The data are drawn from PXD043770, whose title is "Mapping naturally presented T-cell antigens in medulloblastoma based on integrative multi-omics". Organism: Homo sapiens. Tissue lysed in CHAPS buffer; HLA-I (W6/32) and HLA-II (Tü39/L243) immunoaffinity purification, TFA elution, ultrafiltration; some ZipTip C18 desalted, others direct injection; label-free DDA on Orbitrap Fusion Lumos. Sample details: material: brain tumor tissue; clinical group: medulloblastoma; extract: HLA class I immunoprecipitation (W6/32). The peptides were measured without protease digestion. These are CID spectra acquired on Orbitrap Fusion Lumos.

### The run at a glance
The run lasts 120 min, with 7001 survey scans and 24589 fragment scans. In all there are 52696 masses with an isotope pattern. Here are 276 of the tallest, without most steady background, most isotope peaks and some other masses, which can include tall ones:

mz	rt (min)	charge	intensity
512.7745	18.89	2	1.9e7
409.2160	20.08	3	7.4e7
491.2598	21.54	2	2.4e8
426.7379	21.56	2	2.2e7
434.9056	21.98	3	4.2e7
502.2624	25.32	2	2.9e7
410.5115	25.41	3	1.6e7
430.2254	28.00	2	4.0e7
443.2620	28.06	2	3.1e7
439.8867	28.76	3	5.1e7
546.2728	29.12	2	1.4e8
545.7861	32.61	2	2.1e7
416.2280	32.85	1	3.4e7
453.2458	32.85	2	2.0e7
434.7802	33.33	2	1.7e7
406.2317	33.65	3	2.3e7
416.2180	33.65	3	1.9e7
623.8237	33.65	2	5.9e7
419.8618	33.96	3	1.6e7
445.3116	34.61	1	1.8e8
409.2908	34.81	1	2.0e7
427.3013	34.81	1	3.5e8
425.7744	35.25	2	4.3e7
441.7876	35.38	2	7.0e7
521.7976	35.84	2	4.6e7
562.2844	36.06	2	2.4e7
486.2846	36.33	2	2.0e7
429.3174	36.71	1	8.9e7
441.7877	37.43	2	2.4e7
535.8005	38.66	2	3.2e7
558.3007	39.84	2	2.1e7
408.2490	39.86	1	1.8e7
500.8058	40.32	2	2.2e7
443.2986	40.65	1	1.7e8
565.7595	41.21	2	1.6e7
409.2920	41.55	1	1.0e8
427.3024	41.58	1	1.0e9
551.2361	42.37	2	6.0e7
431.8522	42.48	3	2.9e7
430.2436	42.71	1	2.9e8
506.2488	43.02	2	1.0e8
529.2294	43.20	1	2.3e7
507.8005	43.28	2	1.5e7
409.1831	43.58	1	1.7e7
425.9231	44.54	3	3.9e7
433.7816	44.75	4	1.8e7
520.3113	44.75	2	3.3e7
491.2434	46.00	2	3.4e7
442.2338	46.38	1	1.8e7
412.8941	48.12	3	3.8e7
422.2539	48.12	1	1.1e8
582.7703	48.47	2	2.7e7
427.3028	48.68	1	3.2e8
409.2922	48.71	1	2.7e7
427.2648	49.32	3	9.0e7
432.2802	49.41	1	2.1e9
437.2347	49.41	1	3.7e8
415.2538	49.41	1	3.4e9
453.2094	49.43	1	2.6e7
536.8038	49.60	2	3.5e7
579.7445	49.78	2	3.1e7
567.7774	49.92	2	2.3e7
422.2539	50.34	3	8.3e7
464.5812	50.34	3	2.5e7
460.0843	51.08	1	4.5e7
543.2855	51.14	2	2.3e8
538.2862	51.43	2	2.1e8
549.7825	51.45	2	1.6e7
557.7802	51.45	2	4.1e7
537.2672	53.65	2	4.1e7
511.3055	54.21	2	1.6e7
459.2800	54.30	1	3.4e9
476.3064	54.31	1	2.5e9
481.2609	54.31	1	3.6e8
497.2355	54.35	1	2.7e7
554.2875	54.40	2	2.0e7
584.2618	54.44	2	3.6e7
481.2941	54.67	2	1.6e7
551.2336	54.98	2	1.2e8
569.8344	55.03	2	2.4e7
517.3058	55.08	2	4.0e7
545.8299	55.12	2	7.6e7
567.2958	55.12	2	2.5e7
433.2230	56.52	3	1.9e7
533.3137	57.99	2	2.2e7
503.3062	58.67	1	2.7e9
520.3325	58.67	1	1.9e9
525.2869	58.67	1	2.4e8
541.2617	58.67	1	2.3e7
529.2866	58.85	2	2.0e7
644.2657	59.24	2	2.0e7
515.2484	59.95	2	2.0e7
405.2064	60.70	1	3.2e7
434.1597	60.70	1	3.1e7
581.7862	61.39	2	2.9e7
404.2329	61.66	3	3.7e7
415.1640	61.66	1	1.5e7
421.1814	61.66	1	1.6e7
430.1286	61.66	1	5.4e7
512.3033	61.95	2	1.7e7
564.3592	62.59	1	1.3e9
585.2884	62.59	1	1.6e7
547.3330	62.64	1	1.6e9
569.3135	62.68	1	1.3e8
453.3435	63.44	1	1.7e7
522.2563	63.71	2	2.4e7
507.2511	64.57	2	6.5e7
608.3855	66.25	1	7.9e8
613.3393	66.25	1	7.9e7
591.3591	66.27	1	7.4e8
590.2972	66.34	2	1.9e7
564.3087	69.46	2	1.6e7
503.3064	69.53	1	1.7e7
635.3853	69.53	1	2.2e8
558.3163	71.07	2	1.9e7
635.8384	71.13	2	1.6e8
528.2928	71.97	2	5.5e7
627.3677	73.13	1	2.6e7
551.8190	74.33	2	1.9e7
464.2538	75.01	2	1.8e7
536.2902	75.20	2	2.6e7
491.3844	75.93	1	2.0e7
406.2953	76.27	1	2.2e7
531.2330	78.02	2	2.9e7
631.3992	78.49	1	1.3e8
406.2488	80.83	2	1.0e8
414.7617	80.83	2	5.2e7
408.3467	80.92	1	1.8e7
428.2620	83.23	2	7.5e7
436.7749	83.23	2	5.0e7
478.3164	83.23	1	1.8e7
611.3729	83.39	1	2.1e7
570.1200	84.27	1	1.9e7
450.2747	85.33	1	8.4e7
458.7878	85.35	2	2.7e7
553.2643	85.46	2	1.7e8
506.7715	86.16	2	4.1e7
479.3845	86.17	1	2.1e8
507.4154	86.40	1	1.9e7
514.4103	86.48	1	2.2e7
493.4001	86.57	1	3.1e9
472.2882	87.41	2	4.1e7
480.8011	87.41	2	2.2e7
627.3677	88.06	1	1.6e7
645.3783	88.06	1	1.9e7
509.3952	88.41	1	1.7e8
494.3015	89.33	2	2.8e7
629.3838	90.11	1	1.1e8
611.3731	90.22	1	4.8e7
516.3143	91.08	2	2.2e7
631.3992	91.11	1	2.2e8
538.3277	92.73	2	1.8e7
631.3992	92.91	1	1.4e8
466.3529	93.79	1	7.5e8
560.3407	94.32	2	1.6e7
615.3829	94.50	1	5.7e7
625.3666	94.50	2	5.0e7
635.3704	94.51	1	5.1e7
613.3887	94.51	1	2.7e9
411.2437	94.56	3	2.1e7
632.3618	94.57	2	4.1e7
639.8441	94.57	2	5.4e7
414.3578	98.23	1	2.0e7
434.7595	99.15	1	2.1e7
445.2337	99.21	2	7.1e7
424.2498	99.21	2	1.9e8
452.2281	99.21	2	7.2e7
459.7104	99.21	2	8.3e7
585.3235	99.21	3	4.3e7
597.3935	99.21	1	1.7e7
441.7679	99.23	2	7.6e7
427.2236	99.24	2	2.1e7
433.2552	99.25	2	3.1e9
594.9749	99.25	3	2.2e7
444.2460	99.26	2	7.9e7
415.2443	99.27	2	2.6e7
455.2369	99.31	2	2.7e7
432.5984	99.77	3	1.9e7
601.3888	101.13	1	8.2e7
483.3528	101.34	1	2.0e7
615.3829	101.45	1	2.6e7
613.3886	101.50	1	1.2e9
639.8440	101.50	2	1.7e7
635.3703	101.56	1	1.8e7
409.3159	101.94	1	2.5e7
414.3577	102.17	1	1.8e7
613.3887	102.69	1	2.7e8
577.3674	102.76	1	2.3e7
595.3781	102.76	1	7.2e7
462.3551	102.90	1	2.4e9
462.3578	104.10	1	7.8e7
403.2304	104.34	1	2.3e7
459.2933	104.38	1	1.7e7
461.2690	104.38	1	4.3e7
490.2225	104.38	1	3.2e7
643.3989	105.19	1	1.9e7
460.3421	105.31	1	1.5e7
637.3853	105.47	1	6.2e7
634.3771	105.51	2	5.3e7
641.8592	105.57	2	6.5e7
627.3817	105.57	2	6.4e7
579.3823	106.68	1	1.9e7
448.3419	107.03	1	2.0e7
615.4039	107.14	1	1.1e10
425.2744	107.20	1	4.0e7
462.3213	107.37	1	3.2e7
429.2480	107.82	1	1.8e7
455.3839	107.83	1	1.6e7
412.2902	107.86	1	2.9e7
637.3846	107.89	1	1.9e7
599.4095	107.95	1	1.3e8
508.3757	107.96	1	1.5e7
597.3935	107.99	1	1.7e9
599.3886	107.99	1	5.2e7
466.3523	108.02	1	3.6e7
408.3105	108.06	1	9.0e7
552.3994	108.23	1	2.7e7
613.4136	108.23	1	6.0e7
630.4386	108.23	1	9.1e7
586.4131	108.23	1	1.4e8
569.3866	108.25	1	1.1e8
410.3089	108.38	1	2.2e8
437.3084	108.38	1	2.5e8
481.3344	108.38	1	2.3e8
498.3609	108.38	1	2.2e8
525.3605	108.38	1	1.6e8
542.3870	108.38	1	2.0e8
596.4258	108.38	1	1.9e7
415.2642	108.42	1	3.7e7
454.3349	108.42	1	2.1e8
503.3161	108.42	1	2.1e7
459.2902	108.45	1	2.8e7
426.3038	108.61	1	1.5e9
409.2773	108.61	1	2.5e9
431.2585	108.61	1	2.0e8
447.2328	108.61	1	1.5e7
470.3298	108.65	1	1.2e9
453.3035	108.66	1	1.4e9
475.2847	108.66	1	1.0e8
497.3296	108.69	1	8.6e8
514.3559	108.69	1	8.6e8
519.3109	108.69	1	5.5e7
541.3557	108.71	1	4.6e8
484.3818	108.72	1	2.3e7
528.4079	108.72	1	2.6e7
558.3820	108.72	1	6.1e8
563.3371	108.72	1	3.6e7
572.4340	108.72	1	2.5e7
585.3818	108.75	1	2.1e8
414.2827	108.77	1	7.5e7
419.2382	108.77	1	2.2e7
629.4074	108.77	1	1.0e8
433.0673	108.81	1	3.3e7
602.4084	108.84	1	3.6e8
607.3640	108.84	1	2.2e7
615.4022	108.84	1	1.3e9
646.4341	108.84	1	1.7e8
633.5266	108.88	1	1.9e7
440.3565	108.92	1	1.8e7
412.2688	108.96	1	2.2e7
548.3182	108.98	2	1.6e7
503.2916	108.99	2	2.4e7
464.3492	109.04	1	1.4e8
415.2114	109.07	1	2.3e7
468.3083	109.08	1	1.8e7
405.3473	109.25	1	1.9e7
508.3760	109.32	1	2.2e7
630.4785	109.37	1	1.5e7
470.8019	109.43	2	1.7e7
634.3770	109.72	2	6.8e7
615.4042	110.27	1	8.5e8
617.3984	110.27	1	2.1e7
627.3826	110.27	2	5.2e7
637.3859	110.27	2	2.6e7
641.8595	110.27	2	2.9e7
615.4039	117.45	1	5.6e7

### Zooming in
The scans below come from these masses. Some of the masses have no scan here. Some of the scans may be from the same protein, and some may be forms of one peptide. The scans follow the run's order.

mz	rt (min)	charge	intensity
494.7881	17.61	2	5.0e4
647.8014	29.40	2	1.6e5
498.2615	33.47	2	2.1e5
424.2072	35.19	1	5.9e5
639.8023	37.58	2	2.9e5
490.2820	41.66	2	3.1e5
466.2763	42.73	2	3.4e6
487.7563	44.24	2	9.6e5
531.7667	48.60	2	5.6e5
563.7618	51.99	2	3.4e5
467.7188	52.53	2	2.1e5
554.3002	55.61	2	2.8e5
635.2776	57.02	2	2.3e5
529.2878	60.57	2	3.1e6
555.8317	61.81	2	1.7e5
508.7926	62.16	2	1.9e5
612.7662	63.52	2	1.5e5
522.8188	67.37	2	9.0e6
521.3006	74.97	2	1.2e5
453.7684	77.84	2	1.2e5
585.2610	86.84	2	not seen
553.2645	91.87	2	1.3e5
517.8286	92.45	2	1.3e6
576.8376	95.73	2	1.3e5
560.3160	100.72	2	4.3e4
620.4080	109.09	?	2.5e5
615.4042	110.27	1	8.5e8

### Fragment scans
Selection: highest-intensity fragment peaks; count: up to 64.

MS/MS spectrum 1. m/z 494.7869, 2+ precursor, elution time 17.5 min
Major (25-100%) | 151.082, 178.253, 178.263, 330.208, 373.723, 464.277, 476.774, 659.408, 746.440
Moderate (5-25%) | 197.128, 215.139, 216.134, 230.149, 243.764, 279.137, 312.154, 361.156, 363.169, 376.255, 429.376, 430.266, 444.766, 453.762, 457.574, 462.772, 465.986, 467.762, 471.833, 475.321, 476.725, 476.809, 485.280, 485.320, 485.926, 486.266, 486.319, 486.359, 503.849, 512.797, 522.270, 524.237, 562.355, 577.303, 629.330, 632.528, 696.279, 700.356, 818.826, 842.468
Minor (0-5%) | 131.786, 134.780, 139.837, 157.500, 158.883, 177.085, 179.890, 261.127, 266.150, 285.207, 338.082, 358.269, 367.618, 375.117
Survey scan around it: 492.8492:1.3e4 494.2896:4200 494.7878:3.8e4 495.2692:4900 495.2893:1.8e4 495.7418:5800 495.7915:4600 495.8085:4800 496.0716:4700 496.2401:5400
Suggested sequence: EISPSVTKK - 99%
From: RING1 and YY1-binding protein (RYBP, Q8N488)
Annotation:
376.255	y3
475.321	y4
562.355	y5
659.408	y6
330.208	y6²⁺
746.440	y7
373.723	y7²⁺
430.266	y8²⁺
842.468	b8
312.154	b3-H2O
215.139	a2

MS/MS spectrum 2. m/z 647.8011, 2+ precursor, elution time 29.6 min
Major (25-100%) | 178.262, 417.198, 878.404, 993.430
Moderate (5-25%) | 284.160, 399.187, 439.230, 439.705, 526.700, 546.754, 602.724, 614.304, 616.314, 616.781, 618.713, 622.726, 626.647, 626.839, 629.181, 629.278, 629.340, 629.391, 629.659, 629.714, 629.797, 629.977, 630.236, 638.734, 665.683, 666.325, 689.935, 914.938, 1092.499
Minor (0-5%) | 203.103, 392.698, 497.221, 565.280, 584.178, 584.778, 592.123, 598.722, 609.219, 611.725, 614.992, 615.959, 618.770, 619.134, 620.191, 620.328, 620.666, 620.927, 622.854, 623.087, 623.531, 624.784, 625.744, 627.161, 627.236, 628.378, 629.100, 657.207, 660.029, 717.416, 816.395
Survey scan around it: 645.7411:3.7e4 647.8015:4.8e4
Suggested sequence: TTVDPDTGVM[+15.9949]SR - 90%
From: Mitochondrial amidoxime-reducing component 1 (MTARC1, Q5VT66)
Annotation:
565.280	y5
666.325	y6
878.404	y8
439.705	y8²⁺
993.430	y9
497.221	y9²⁺
1092.499	y10
546.754	y10²⁺
203.103	b2
417.198	b4
629.278	b6
284.160	b3-H2O
399.187	b4-H2O

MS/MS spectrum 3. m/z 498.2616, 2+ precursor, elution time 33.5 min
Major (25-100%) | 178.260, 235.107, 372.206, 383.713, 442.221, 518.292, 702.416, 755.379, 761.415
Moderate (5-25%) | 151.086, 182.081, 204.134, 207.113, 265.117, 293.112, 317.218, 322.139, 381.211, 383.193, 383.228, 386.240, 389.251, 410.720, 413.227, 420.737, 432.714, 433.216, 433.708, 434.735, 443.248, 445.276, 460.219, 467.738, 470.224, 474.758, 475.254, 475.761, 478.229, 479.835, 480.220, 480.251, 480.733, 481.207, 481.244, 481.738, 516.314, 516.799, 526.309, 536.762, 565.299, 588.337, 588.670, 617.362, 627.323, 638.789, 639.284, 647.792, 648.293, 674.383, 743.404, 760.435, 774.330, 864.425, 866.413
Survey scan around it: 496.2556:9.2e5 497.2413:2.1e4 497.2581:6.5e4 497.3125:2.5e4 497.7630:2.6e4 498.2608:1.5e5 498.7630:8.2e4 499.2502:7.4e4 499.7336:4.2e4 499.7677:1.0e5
Suggested sequence: YASGVERTI - 99%
From: Unconventional myosin-IXb (MYO9B, Q13459)
Annotation:
389.251	y3
518.292	y4
617.362	y5
674.383	y6
761.415	y7
381.211	y7²⁺
235.107	b2
322.139	b3
478.229	b5
864.425	b8
432.714	b8²⁺
743.404	y7-H2O
372.206	y7-H2O²⁺
460.219	b5-H2O
207.113	a2

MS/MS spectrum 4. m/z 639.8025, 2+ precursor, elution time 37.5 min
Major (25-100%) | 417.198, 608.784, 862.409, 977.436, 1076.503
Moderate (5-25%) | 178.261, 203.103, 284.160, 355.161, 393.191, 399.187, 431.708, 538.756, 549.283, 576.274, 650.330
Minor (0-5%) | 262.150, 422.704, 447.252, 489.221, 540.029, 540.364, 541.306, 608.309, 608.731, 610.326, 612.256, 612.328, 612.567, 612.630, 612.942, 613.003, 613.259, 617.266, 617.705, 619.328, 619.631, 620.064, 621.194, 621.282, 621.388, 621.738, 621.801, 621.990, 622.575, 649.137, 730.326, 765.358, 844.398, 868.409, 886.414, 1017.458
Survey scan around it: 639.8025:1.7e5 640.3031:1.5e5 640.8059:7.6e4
Against scan 2, the neutral mass is about 16.00 Da lighter. The peaks in common include that scan's b2 and b4. Moved by the same mass, divided by the ion's charge: that scan's y5 to 549.283, y6 to 650.330, y8 to 862.409, y8²⁺ to 431.708, y9 to 977.436.
Suggested sequence: TTVDPDTGVMSR - 99%
From: Mitochondrial amidoxime-reducing component 1 (MTARC1, Q5VT66)
Annotation:
262.150	y2
393.191	y3
549.283	y5
650.330	y6
765.358	y7
862.409	y8
431.708	y8²⁺
977.436	y9
489.221	y9²⁺
1076.503	y10
538.756	y10²⁺
203.103	b2
417.198	b4
730.326	b7
886.414	b9
1017.458	b10
844.398	y8-H2O
422.704	y8-H2O²⁺
284.160	b3-H2O
399.187	b4-H2O
868.409	b9-H2O

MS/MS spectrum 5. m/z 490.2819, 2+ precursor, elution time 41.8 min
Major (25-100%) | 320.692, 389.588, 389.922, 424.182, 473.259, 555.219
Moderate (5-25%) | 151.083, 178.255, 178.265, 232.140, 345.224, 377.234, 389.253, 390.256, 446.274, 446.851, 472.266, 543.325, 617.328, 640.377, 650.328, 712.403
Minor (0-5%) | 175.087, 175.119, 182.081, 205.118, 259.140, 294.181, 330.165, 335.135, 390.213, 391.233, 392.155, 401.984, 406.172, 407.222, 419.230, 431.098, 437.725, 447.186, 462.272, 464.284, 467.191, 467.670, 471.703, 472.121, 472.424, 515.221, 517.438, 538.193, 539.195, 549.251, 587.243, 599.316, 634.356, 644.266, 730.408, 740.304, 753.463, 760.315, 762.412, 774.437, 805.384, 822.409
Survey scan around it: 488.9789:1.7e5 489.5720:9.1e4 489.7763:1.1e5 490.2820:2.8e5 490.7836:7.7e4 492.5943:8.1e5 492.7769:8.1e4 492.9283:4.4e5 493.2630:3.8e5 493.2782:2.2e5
Suggested sequence: EPLPPTIGR - 99%
From: Mitochondrial carrier homolog 2 (MTCH2, Q9Y6C9)
Annotation:
175.119	y1
232.140	y2
345.224	y3
446.274	y4
543.325	y5
640.377	y6
320.692	y6²⁺
753.463	y7
377.234	y7²⁺
419.230	b4-H2O
617.328	b6-H2O
730.408	b7-H2O
Likely co-fragmented peptide: GNYGYGQGY [z=2] - y1 182.081, b3 335.135, b4 392.155, y4 424.182, b5 555.219, y5 587.243, y6 644.266, b7 740.304

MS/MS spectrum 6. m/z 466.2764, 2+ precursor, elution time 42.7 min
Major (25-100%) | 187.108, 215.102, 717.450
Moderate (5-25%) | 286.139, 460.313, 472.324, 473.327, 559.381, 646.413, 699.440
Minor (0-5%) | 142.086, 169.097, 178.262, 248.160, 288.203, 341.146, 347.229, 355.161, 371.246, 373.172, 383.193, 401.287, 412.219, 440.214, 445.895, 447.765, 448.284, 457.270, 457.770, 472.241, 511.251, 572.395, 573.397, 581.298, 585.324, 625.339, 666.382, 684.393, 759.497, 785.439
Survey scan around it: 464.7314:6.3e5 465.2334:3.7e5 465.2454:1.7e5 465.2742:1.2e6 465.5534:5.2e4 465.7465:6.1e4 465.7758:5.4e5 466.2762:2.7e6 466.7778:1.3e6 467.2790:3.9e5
Suggested sequence: DVASVIVTK - 99%
From: Signal recognition particle subunit SRP54 (SRP54, P61011)
Annotation:
248.160	y2
347.229	y3
460.313	y4
559.381	y5
646.413	y6
717.450	y7
215.102	b2
286.139	b3
373.172	b4
472.241	b5
585.324	b6
684.393	b7
785.439	b8
699.440	y7-H2O
355.161	b4-H2O
666.382	b7-H2O
187.108	a2
457.270	prec-H2O²⁺
457.770	prec-H2O²⁺ isotope

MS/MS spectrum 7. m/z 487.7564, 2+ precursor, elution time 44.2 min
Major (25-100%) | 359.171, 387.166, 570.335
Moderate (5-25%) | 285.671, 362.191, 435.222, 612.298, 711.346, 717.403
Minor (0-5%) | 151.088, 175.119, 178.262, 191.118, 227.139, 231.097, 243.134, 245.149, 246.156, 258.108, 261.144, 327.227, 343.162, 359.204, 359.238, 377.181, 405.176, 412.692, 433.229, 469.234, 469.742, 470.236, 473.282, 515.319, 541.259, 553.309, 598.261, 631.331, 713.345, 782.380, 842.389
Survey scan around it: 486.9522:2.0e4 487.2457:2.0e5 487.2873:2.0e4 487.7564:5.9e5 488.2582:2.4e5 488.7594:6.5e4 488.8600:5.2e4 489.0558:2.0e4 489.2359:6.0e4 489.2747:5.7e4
Suggested sequence: EGAFPNLAR - 99%
From: Immediate early response gene 2 protein (IER2, Q9BTL4)
Annotation:
175.119	y1
246.156	y2
359.238	y3
473.282	y4
570.335	y5
285.671	y5²⁺
717.403	y6
359.204	y6²⁺
258.108	b3
405.176	b4
553.309	y5-NH3
387.166	b4-H2O
598.261	b6-H2O
711.346	b7-H2O
782.380	b8-H2O
377.181	a4
359.171	int. FPN
Likely co-fragmented peptide: VENPTATEI [z=2] - y2 261.144, b3 343.162, y3 362.191, y4 433.229, b5 541.259, b6 612.298, y6 631.331, b7 713.345, b8 842.389

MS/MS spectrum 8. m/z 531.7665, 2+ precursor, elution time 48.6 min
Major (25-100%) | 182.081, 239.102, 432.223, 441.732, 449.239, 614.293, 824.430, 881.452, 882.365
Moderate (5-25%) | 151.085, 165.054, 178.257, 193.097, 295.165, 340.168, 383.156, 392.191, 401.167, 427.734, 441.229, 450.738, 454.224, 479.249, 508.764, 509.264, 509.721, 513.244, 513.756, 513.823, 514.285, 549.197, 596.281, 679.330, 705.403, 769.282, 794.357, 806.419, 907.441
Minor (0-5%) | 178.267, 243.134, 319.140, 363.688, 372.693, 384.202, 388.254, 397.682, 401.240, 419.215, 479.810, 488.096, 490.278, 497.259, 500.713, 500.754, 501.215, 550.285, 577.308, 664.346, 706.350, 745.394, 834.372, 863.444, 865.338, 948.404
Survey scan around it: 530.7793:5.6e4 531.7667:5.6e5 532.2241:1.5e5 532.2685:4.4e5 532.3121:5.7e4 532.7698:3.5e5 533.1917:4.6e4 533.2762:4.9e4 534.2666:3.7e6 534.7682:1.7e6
Suggested sequence: VFHETPLGY - 99%
From: Protein kinase C eta type (PRKCH, P24723)
Annotation:
182.081	y1
239.102	y2
449.239	y4
550.285	y5
679.330	y6
384.202	b3
513.244	b4
614.293	b5
824.430	b7
881.452	b8
441.229	b8²⁺
596.281	b5-H2O
806.419	b7-H2O
863.444	b8-H2O
432.223	b8-H2O²⁺

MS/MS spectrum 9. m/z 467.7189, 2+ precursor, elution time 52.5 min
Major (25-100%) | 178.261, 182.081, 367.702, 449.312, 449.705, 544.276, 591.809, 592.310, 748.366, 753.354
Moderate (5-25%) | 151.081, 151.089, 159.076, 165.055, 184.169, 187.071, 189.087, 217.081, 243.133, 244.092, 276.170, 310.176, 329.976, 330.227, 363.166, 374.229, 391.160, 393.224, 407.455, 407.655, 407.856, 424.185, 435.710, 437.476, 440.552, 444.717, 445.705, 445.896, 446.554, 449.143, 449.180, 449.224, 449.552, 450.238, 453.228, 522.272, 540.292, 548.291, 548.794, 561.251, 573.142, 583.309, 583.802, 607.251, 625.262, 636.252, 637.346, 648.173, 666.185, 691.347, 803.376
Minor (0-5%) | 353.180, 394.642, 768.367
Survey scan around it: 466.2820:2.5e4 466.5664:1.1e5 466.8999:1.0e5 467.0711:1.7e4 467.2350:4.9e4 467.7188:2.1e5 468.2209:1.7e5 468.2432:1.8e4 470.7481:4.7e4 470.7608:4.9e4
Suggested sequence: GEGFSFKY - 99%
From: Matrix-remodeling-associated protein 7 (MXRA7, P84157)
Annotation:
182.081	y1
310.176	y2
544.276	y4
691.347	y5
748.366	y6
187.071	b2
244.092	b3
391.160	b4
625.262	b6
753.354	b7
607.251	b6-H2O
159.076	a2
363.166	a4

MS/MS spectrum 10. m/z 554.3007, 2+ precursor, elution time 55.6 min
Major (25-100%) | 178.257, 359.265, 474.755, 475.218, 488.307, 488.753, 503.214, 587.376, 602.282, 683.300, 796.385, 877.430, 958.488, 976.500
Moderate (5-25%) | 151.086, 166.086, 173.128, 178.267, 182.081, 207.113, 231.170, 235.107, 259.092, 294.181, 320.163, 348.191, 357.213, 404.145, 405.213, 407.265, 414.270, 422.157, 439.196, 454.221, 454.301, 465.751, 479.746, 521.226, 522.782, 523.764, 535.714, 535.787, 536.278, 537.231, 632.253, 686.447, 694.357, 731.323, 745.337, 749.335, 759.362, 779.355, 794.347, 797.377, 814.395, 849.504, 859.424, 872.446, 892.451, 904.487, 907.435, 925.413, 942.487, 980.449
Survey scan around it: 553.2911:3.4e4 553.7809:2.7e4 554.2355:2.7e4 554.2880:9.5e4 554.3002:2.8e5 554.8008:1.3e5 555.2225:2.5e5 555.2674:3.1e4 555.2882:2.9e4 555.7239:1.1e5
Suggested sequence: EEYVVEKVL - 99%
From: Chromobox protein homolog 1 (CBX1, P83916) (or a close relative)
Annotation:
231.170	y2
359.265	y3
488.307	y4
587.376	y5
686.447	y6
849.504	y7
259.092	b2
422.157	b3
521.226	b4
749.335	b6
877.430	b7
976.500	b8
488.753	b8²⁺
404.145	b3-H2O
503.214	b4-H2O
602.282	b5-H2O
731.323	b6-H2O
859.424	b7-H2O
958.488	b8-H2O
479.746	b8-H2O²⁺
357.213	int. VEK

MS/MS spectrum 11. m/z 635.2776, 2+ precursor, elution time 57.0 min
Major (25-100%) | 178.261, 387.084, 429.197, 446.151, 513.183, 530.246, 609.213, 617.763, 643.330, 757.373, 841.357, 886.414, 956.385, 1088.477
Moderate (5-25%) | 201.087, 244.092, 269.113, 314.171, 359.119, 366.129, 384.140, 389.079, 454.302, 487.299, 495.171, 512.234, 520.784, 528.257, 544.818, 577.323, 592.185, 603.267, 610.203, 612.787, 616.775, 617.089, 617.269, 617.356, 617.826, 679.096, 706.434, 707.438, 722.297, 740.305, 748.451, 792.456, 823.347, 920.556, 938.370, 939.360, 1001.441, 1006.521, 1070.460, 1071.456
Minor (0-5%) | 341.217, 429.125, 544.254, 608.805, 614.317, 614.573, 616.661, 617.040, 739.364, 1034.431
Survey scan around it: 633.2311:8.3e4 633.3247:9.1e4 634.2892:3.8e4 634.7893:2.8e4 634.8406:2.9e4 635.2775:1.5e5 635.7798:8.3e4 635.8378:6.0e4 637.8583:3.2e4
Suggested sequence: AELDTLNEDSY - 99%
From: 14-3-3 protein eta (YWHAH, Q04917) (or a close relative)
Annotation:
269.113	y2
384.140	y3
513.183	y4
740.305	y6
841.357	y7
956.385	y8
201.087	b2
314.171	b3
429.197	b4
530.246	b5
643.330	b6
757.373	b7
886.414	b8
1001.441	b9
1088.477	b10
366.129	y3-H2O
495.171	y4-H2O
609.213	y5-H2O
610.203	y5-NH3
722.297	y6-H2O
823.347	y7-H2O
938.370	y8-H2O
939.360	y8-NH3
512.234	b5-H2O
739.364	b7-H2O
1070.460	b10-H2O
1071.456	b10-NH3
244.092	int. NE
359.119	int. NED
446.151	int. NEDS

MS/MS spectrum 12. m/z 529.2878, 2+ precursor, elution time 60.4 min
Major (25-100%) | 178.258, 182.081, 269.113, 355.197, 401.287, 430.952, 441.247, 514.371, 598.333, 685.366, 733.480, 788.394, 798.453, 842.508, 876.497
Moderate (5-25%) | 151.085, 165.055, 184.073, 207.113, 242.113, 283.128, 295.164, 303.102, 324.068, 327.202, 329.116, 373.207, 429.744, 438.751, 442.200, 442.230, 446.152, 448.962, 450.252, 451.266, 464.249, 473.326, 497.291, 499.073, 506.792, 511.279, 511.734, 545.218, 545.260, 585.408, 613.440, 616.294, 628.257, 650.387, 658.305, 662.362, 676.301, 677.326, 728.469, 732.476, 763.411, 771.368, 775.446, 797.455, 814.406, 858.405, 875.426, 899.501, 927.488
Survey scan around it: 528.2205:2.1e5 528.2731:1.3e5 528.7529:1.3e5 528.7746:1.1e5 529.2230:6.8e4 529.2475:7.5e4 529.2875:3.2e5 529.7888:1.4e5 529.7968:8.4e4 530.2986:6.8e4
Suggested sequence: SATISFRIY - 99%
From: Reticulon-1 (RTN1, Q16799)
Annotation:
182.081	y1
295.164	y2
451.266	y3
598.333	y4
685.366	y5
798.453	y6
899.501	y7
450.252	y7²⁺
373.207	b4
763.411	b7
876.497	b8
438.751	b8²⁺
441.247	y7-H2O²⁺
242.113	b3-H2O
355.197	b4-H2O
442.230	b5-H2O
429.744	b8-H2O²⁺

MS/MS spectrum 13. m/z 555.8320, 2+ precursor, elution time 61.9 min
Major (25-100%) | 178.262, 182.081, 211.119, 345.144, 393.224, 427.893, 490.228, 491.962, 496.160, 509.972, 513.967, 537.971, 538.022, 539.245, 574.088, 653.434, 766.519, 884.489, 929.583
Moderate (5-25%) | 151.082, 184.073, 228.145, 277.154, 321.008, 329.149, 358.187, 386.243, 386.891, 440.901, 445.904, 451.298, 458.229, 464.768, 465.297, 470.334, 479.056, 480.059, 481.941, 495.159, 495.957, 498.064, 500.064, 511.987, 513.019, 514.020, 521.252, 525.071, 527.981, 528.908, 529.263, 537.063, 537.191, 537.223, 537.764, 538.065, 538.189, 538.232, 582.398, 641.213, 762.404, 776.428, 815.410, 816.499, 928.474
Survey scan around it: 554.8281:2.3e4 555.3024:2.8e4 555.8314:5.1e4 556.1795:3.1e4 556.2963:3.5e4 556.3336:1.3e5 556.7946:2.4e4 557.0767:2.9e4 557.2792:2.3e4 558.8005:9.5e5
Suggested sequence: ILKNLALYY - 99%
From: Nck-associated protein 1 (NCKAP1, Q9Y2A7)
Annotation:
182.081	y1
345.144	y2
458.229	y3
529.263	y4
884.489	y7
582.398	b5
653.434	b6
766.519	b7
929.583	b8
465.297	b8²⁺
451.298	b4-H2O

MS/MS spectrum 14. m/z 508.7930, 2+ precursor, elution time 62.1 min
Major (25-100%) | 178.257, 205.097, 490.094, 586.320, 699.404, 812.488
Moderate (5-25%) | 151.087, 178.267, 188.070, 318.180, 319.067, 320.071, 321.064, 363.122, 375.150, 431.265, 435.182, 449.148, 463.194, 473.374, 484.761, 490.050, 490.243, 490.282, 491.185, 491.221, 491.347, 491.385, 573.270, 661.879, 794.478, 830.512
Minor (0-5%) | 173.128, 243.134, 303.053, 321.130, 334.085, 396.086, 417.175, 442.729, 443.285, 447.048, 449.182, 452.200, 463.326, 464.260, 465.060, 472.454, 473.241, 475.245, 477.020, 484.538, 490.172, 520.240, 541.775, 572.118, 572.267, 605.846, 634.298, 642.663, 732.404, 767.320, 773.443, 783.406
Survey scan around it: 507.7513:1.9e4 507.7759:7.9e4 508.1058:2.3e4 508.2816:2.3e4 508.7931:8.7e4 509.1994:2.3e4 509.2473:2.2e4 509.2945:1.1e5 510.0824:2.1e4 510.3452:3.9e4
Suggested sequence: GESKAILLW - 55%; or SAKDALLLW - 30%; or SAKEGLLLW - 15%
Different peptides fit this precursor.
From: Glucocorticoid modulatory element-binding protein 1 (GMEB1, Q9Y692), if the peptide is right
Annotation (best match):
205.097	y1
318.180	y2
431.265	y3
830.512	y7
586.320	b6
699.404	b7
812.488	b8
794.478	b8-H2O

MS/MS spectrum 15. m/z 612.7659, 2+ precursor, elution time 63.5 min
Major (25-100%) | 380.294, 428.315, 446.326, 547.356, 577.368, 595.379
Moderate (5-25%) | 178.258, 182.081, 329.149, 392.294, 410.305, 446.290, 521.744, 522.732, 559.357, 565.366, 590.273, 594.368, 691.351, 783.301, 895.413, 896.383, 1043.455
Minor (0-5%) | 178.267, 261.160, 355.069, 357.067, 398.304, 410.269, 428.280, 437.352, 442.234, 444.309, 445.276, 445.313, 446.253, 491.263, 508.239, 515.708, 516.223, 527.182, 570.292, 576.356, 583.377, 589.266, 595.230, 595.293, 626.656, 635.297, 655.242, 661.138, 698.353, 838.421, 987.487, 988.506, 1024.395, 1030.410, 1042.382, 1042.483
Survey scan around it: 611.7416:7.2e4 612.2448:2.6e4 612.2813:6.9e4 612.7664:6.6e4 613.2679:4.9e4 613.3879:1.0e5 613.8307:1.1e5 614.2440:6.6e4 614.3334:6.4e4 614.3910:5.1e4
Suggested sequence: SYEM[+15.9949]QQLFY - 90%
From: Chondroitin sulfate synthase 1 (CHSY1, Q86X52)
Annotation:
182.081	y1
329.149	y2
442.234	y3
570.292	y4
698.353	y5
527.182	b4
655.242	b5
783.301	b6
896.383	b7
1043.455	b8

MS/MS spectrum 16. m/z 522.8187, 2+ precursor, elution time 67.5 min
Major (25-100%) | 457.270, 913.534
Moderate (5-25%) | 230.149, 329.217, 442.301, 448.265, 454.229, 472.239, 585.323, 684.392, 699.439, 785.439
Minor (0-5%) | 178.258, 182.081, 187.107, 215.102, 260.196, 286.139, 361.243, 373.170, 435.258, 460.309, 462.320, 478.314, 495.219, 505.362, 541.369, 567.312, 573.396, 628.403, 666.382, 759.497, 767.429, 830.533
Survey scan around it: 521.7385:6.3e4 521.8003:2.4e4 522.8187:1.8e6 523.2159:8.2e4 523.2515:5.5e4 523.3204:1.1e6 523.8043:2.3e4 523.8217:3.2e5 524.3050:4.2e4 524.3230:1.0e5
Against scan 6, this peptide measures about 113.08 Da heavier. The peaks in common include that scan's b2, b3, b4, b5, b6, b7 and b8. Shifted by that mass: that scan's y2 to 361.243 (y3 here), y3 to 460.309 (y4 here), y4 to 573.396 (y5 here), y6 to 759.497 (y7 here), y7 to 830.533 (y8 here).
Suggested sequence: DVASVIVTKL - 99%
From: Signal recognition particle subunit SRP54 (SRP54, P61011)
Annotation:
260.196	y2
361.243	y3
460.309	y4
573.396	y5
759.497	y7
830.533	y8
215.102	b2
286.139	b3
373.170	b4
472.239	b5
585.323	b6
684.392	b7
785.439	b8
913.534	b9
457.270	b9²⁺
442.301	y4-H2O
454.229	b5-H2O
567.312	b6-H2O
666.382	b7-H2O
767.429	b8-H2O
448.265	b9-H2O²⁺
187.107	a2
230.149	int. TK
329.217	int. VTK

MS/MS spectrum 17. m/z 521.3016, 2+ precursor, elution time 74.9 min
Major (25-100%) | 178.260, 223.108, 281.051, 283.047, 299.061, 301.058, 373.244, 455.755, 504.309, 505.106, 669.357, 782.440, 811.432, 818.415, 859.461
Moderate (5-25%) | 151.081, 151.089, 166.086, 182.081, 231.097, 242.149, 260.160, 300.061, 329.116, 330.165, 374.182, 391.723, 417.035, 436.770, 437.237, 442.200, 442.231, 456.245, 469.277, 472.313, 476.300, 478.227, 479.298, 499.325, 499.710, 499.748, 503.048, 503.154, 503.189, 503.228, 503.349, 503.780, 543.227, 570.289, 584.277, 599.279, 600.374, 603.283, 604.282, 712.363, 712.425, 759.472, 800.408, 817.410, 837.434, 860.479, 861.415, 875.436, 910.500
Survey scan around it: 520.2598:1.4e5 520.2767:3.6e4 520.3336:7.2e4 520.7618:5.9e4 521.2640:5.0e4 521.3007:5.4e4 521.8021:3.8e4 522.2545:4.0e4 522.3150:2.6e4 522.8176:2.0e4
Suggested sequence: LDGGLNVIQL - 50%; or AELQQVLQL - 35%
Different peptides fit this precursor.
Annotation (best match):
260.160	y2
373.244	y3
472.313	y4
456.245	b5
570.289	b6
669.357	b7
782.440	b8
910.500	b9
242.149	y2-H2O
Likely co-fragmented peptide: NEVIM[+15.9949]TIGF [z=2] - y1 166.086, y2 223.108, y4 437.237, y5 584.277, b5 603.283, b7 817.410

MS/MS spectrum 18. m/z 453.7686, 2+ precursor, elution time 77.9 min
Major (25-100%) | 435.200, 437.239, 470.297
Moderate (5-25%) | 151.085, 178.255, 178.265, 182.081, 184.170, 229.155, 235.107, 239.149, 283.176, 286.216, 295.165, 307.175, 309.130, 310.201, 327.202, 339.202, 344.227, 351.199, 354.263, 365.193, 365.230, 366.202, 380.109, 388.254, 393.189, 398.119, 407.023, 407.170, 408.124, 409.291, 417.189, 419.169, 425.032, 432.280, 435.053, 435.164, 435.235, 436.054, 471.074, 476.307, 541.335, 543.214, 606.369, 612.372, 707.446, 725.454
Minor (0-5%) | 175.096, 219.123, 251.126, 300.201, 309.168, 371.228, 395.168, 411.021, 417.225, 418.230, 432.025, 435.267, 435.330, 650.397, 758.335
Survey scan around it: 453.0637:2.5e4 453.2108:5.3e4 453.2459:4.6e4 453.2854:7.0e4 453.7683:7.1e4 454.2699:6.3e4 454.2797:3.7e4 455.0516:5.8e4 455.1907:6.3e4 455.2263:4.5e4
Suggested sequence: LSLGVAALY - 80%; or another sequence or form - 20%
From: Cytochrome c oxidase subunit 6C (COX6C, P09669), if the peptide is right
Annotation:
182.081	y1
295.165	y2
366.202	y3
437.239	y4
371.228	b4
470.297	b5
541.335	b6
612.372	b7
725.454	b8
707.446	b8-H2O

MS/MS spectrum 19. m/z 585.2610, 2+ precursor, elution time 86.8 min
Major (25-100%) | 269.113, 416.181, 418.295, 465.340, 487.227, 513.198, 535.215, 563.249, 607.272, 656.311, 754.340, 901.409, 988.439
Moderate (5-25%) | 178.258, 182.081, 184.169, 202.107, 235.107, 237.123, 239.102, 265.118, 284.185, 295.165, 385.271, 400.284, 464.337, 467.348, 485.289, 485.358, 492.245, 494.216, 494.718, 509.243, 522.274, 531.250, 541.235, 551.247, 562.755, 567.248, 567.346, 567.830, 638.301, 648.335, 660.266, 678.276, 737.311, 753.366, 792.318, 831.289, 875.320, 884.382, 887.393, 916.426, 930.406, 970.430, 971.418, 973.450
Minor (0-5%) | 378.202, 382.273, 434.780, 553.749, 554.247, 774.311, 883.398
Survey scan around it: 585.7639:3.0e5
Suggested sequence: TYLNDFFSY - 99%
From: Muskelin (MKLN1, Q9UL63)
Annotation:
182.081	y1
269.113	y2
416.181	y3
563.249	y4
678.276	y5
792.318	y6
265.118	b2
378.202	b3
492.245	b4
607.272	b5
754.340	b6
901.409	b7
988.439	b8
660.266	y5-H2O
774.311	y6-H2O
887.393	y7-H2O
737.311	b6-NH3
883.398	b7-H2O
884.382	b7-NH3
970.430	b8-H2O
971.418	b8-NH3
237.123	a2
235.107	int. FS

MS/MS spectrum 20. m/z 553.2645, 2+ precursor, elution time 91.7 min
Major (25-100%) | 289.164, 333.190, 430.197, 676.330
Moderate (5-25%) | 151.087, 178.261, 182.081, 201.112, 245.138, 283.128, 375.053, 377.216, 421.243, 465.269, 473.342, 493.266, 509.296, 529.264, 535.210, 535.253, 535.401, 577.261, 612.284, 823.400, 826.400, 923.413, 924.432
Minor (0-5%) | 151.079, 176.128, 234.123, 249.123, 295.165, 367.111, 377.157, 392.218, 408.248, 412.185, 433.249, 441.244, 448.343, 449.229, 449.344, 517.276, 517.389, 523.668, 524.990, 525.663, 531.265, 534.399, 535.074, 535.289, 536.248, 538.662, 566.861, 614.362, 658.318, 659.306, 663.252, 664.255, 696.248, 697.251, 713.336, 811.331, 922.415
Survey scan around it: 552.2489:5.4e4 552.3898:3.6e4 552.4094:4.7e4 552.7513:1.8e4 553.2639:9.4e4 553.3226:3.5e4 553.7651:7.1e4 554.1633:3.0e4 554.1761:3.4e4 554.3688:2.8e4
Suggested sequence: NFSDLVFTY - 99%
From: Transcription factor SOX-11 (SOX11, P35716)
Annotation:
182.081	y1
283.128	y2
430.197	y3
529.264	y4
577.261	b5
676.330	b6
823.400	b7
412.185	y3-H2O
826.400	y7-H2O
658.318	b6-H2O
659.306	b6-NH3
234.123	a2
249.123	int. FT

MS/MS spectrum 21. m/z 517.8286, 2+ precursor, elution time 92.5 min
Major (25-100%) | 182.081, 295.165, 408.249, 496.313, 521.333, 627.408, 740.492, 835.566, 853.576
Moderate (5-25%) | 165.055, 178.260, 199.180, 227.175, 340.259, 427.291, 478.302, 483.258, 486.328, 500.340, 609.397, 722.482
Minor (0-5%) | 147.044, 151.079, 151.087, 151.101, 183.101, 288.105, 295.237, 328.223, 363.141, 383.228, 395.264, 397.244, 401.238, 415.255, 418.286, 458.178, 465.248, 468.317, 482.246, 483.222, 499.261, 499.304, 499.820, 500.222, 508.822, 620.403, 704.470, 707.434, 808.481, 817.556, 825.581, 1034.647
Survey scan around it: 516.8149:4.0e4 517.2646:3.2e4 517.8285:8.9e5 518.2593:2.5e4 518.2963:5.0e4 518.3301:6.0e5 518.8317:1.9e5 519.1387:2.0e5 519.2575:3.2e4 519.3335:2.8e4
Suggested sequence: ILTSVLLLY - 99%
From: TBC1 domain family member 8 (TBC1D8, O95759) (or a close relative)
Annotation:
182.081	y1
295.165	y2
408.249	y3
521.333	y4
620.403	y5
707.434	y6
808.481	y7
227.175	b2
328.223	b3
415.255	b4
627.408	b6
740.492	b7
853.576	b8
397.244	b4-H2O
496.313	b5-H2O
609.397	b6-H2O
722.482	b7-H2O
835.566	b8-H2O
199.180	a2
825.581	a8
508.822	prec-H2O²⁺
1034.647	prec
340.259	int. LLL
401.238	int. LTSV

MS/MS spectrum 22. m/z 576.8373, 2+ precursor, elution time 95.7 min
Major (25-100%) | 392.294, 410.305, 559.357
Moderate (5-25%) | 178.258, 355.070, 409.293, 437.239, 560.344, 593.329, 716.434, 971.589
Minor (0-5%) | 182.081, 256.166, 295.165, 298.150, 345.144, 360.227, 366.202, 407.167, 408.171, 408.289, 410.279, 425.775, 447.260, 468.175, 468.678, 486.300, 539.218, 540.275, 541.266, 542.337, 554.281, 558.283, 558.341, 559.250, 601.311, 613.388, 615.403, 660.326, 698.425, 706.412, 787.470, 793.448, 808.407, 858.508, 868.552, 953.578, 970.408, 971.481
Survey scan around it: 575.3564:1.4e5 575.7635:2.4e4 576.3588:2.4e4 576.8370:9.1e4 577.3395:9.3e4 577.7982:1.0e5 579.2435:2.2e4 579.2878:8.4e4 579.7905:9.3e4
Suggested sequence: FVLSLGVAALY - 99%
From: Cytochrome c oxidase subunit 6C (COX6C, P09669)
Annotation:
182.081	y1
295.165	y2
366.202	y3
437.239	y4
593.329	y6
706.412	y7
793.448	y8
360.227	b3
447.260	b4
560.344	b5
716.434	b7
787.470	b8
858.508	b9
971.589	b10
542.337	b5-H2O
698.425	b7-H2O
953.578	b10-H2O
256.166	int. AAL

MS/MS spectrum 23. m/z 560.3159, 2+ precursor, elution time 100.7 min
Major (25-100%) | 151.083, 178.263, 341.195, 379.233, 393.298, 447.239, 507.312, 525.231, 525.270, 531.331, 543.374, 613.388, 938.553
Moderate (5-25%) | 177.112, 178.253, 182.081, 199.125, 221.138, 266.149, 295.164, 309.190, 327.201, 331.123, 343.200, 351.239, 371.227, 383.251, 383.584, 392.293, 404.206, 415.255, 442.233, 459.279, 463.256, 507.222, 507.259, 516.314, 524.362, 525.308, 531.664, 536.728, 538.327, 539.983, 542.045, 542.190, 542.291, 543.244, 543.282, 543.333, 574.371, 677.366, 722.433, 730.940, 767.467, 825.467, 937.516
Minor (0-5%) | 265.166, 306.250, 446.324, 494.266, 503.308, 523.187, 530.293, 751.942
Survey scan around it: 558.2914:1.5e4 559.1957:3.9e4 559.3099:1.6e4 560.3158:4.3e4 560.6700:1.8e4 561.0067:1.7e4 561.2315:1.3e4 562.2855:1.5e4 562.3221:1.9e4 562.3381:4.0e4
Suggested sequence: IFWLPPAIY - 90%
From: Neuronal acetylcholine receptor subunit beta-2 (CHRNB2, P17787)
Annotation:
182.081	y1
295.164	y2
463.256	y4
447.239	b3
825.467	b7
938.553	b8

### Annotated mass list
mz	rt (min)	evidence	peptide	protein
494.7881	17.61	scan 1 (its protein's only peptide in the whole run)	EISPSVTKK	RYBP (rests on one peptide)
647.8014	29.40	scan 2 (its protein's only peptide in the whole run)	TTVDPDTGVM[+15.9949]SR	MTARC1 (rests on one peptide)
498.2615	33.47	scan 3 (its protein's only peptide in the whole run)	YASGVERTI	MYO9B (rests on one peptide)
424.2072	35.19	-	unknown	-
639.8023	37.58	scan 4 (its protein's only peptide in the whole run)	TTVDPDTGVMSR	MTARC1 (rests on one peptide)
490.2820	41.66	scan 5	EPLPPTIGR	MTCH2
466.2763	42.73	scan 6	DVASVIVTK	SRP54
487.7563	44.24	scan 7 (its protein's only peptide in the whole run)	EGAFPNLAR	IER2 (rests on one peptide)
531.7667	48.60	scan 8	VFHETPLGY	PRKCH
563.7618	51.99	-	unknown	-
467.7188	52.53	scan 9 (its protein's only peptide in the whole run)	GEGFSFKY	MXRA7 (rests on one peptide)
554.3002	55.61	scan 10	EEYVVEKVL	CBX1 (or a close relative)
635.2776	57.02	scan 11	AELDTLNEDSY	YWHAH (or a close relative)
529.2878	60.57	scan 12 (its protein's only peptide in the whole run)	SATISFRIY	RTN1 (rests on one peptide)
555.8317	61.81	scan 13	ILKNLALYY	NCKAP1
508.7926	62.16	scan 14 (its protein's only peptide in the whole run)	GESKAILLW (uncertain)	GMEB1, if the peptide is right (rests on one peptide)
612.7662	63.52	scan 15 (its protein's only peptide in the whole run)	SYEM[+15.9949]QQLFY	CHSY1 (rests on one peptide)
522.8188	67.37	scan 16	DVASVIVTKL	SRP54
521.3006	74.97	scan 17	LDGGLNVIQL (uncertain)	-
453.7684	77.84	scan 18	LSLGVAALY (uncertain)	COX6C, if the peptide is right
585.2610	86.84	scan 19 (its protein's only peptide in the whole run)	TYLNDFFSY	MKLN1 (rests on one peptide)
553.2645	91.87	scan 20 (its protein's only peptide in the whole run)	NFSDLVFTY	SOX11 (rests on one peptide)
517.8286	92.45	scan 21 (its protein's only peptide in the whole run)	ILTSVLLLY	TBC1D8 (or a close relative) (rests on one peptide)
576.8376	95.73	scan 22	FVLSLGVAALY	COX6C
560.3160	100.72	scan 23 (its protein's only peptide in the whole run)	IFWLPPAIY	CHRNB2 (rests on one peptide)
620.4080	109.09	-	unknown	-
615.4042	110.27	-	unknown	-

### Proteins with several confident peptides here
- Scans 6 and 16: 2 peptides of Signal recognition particle subunit SRP54 (SRP54, P61011). These scans cover residues 241-250 of its 504 residues.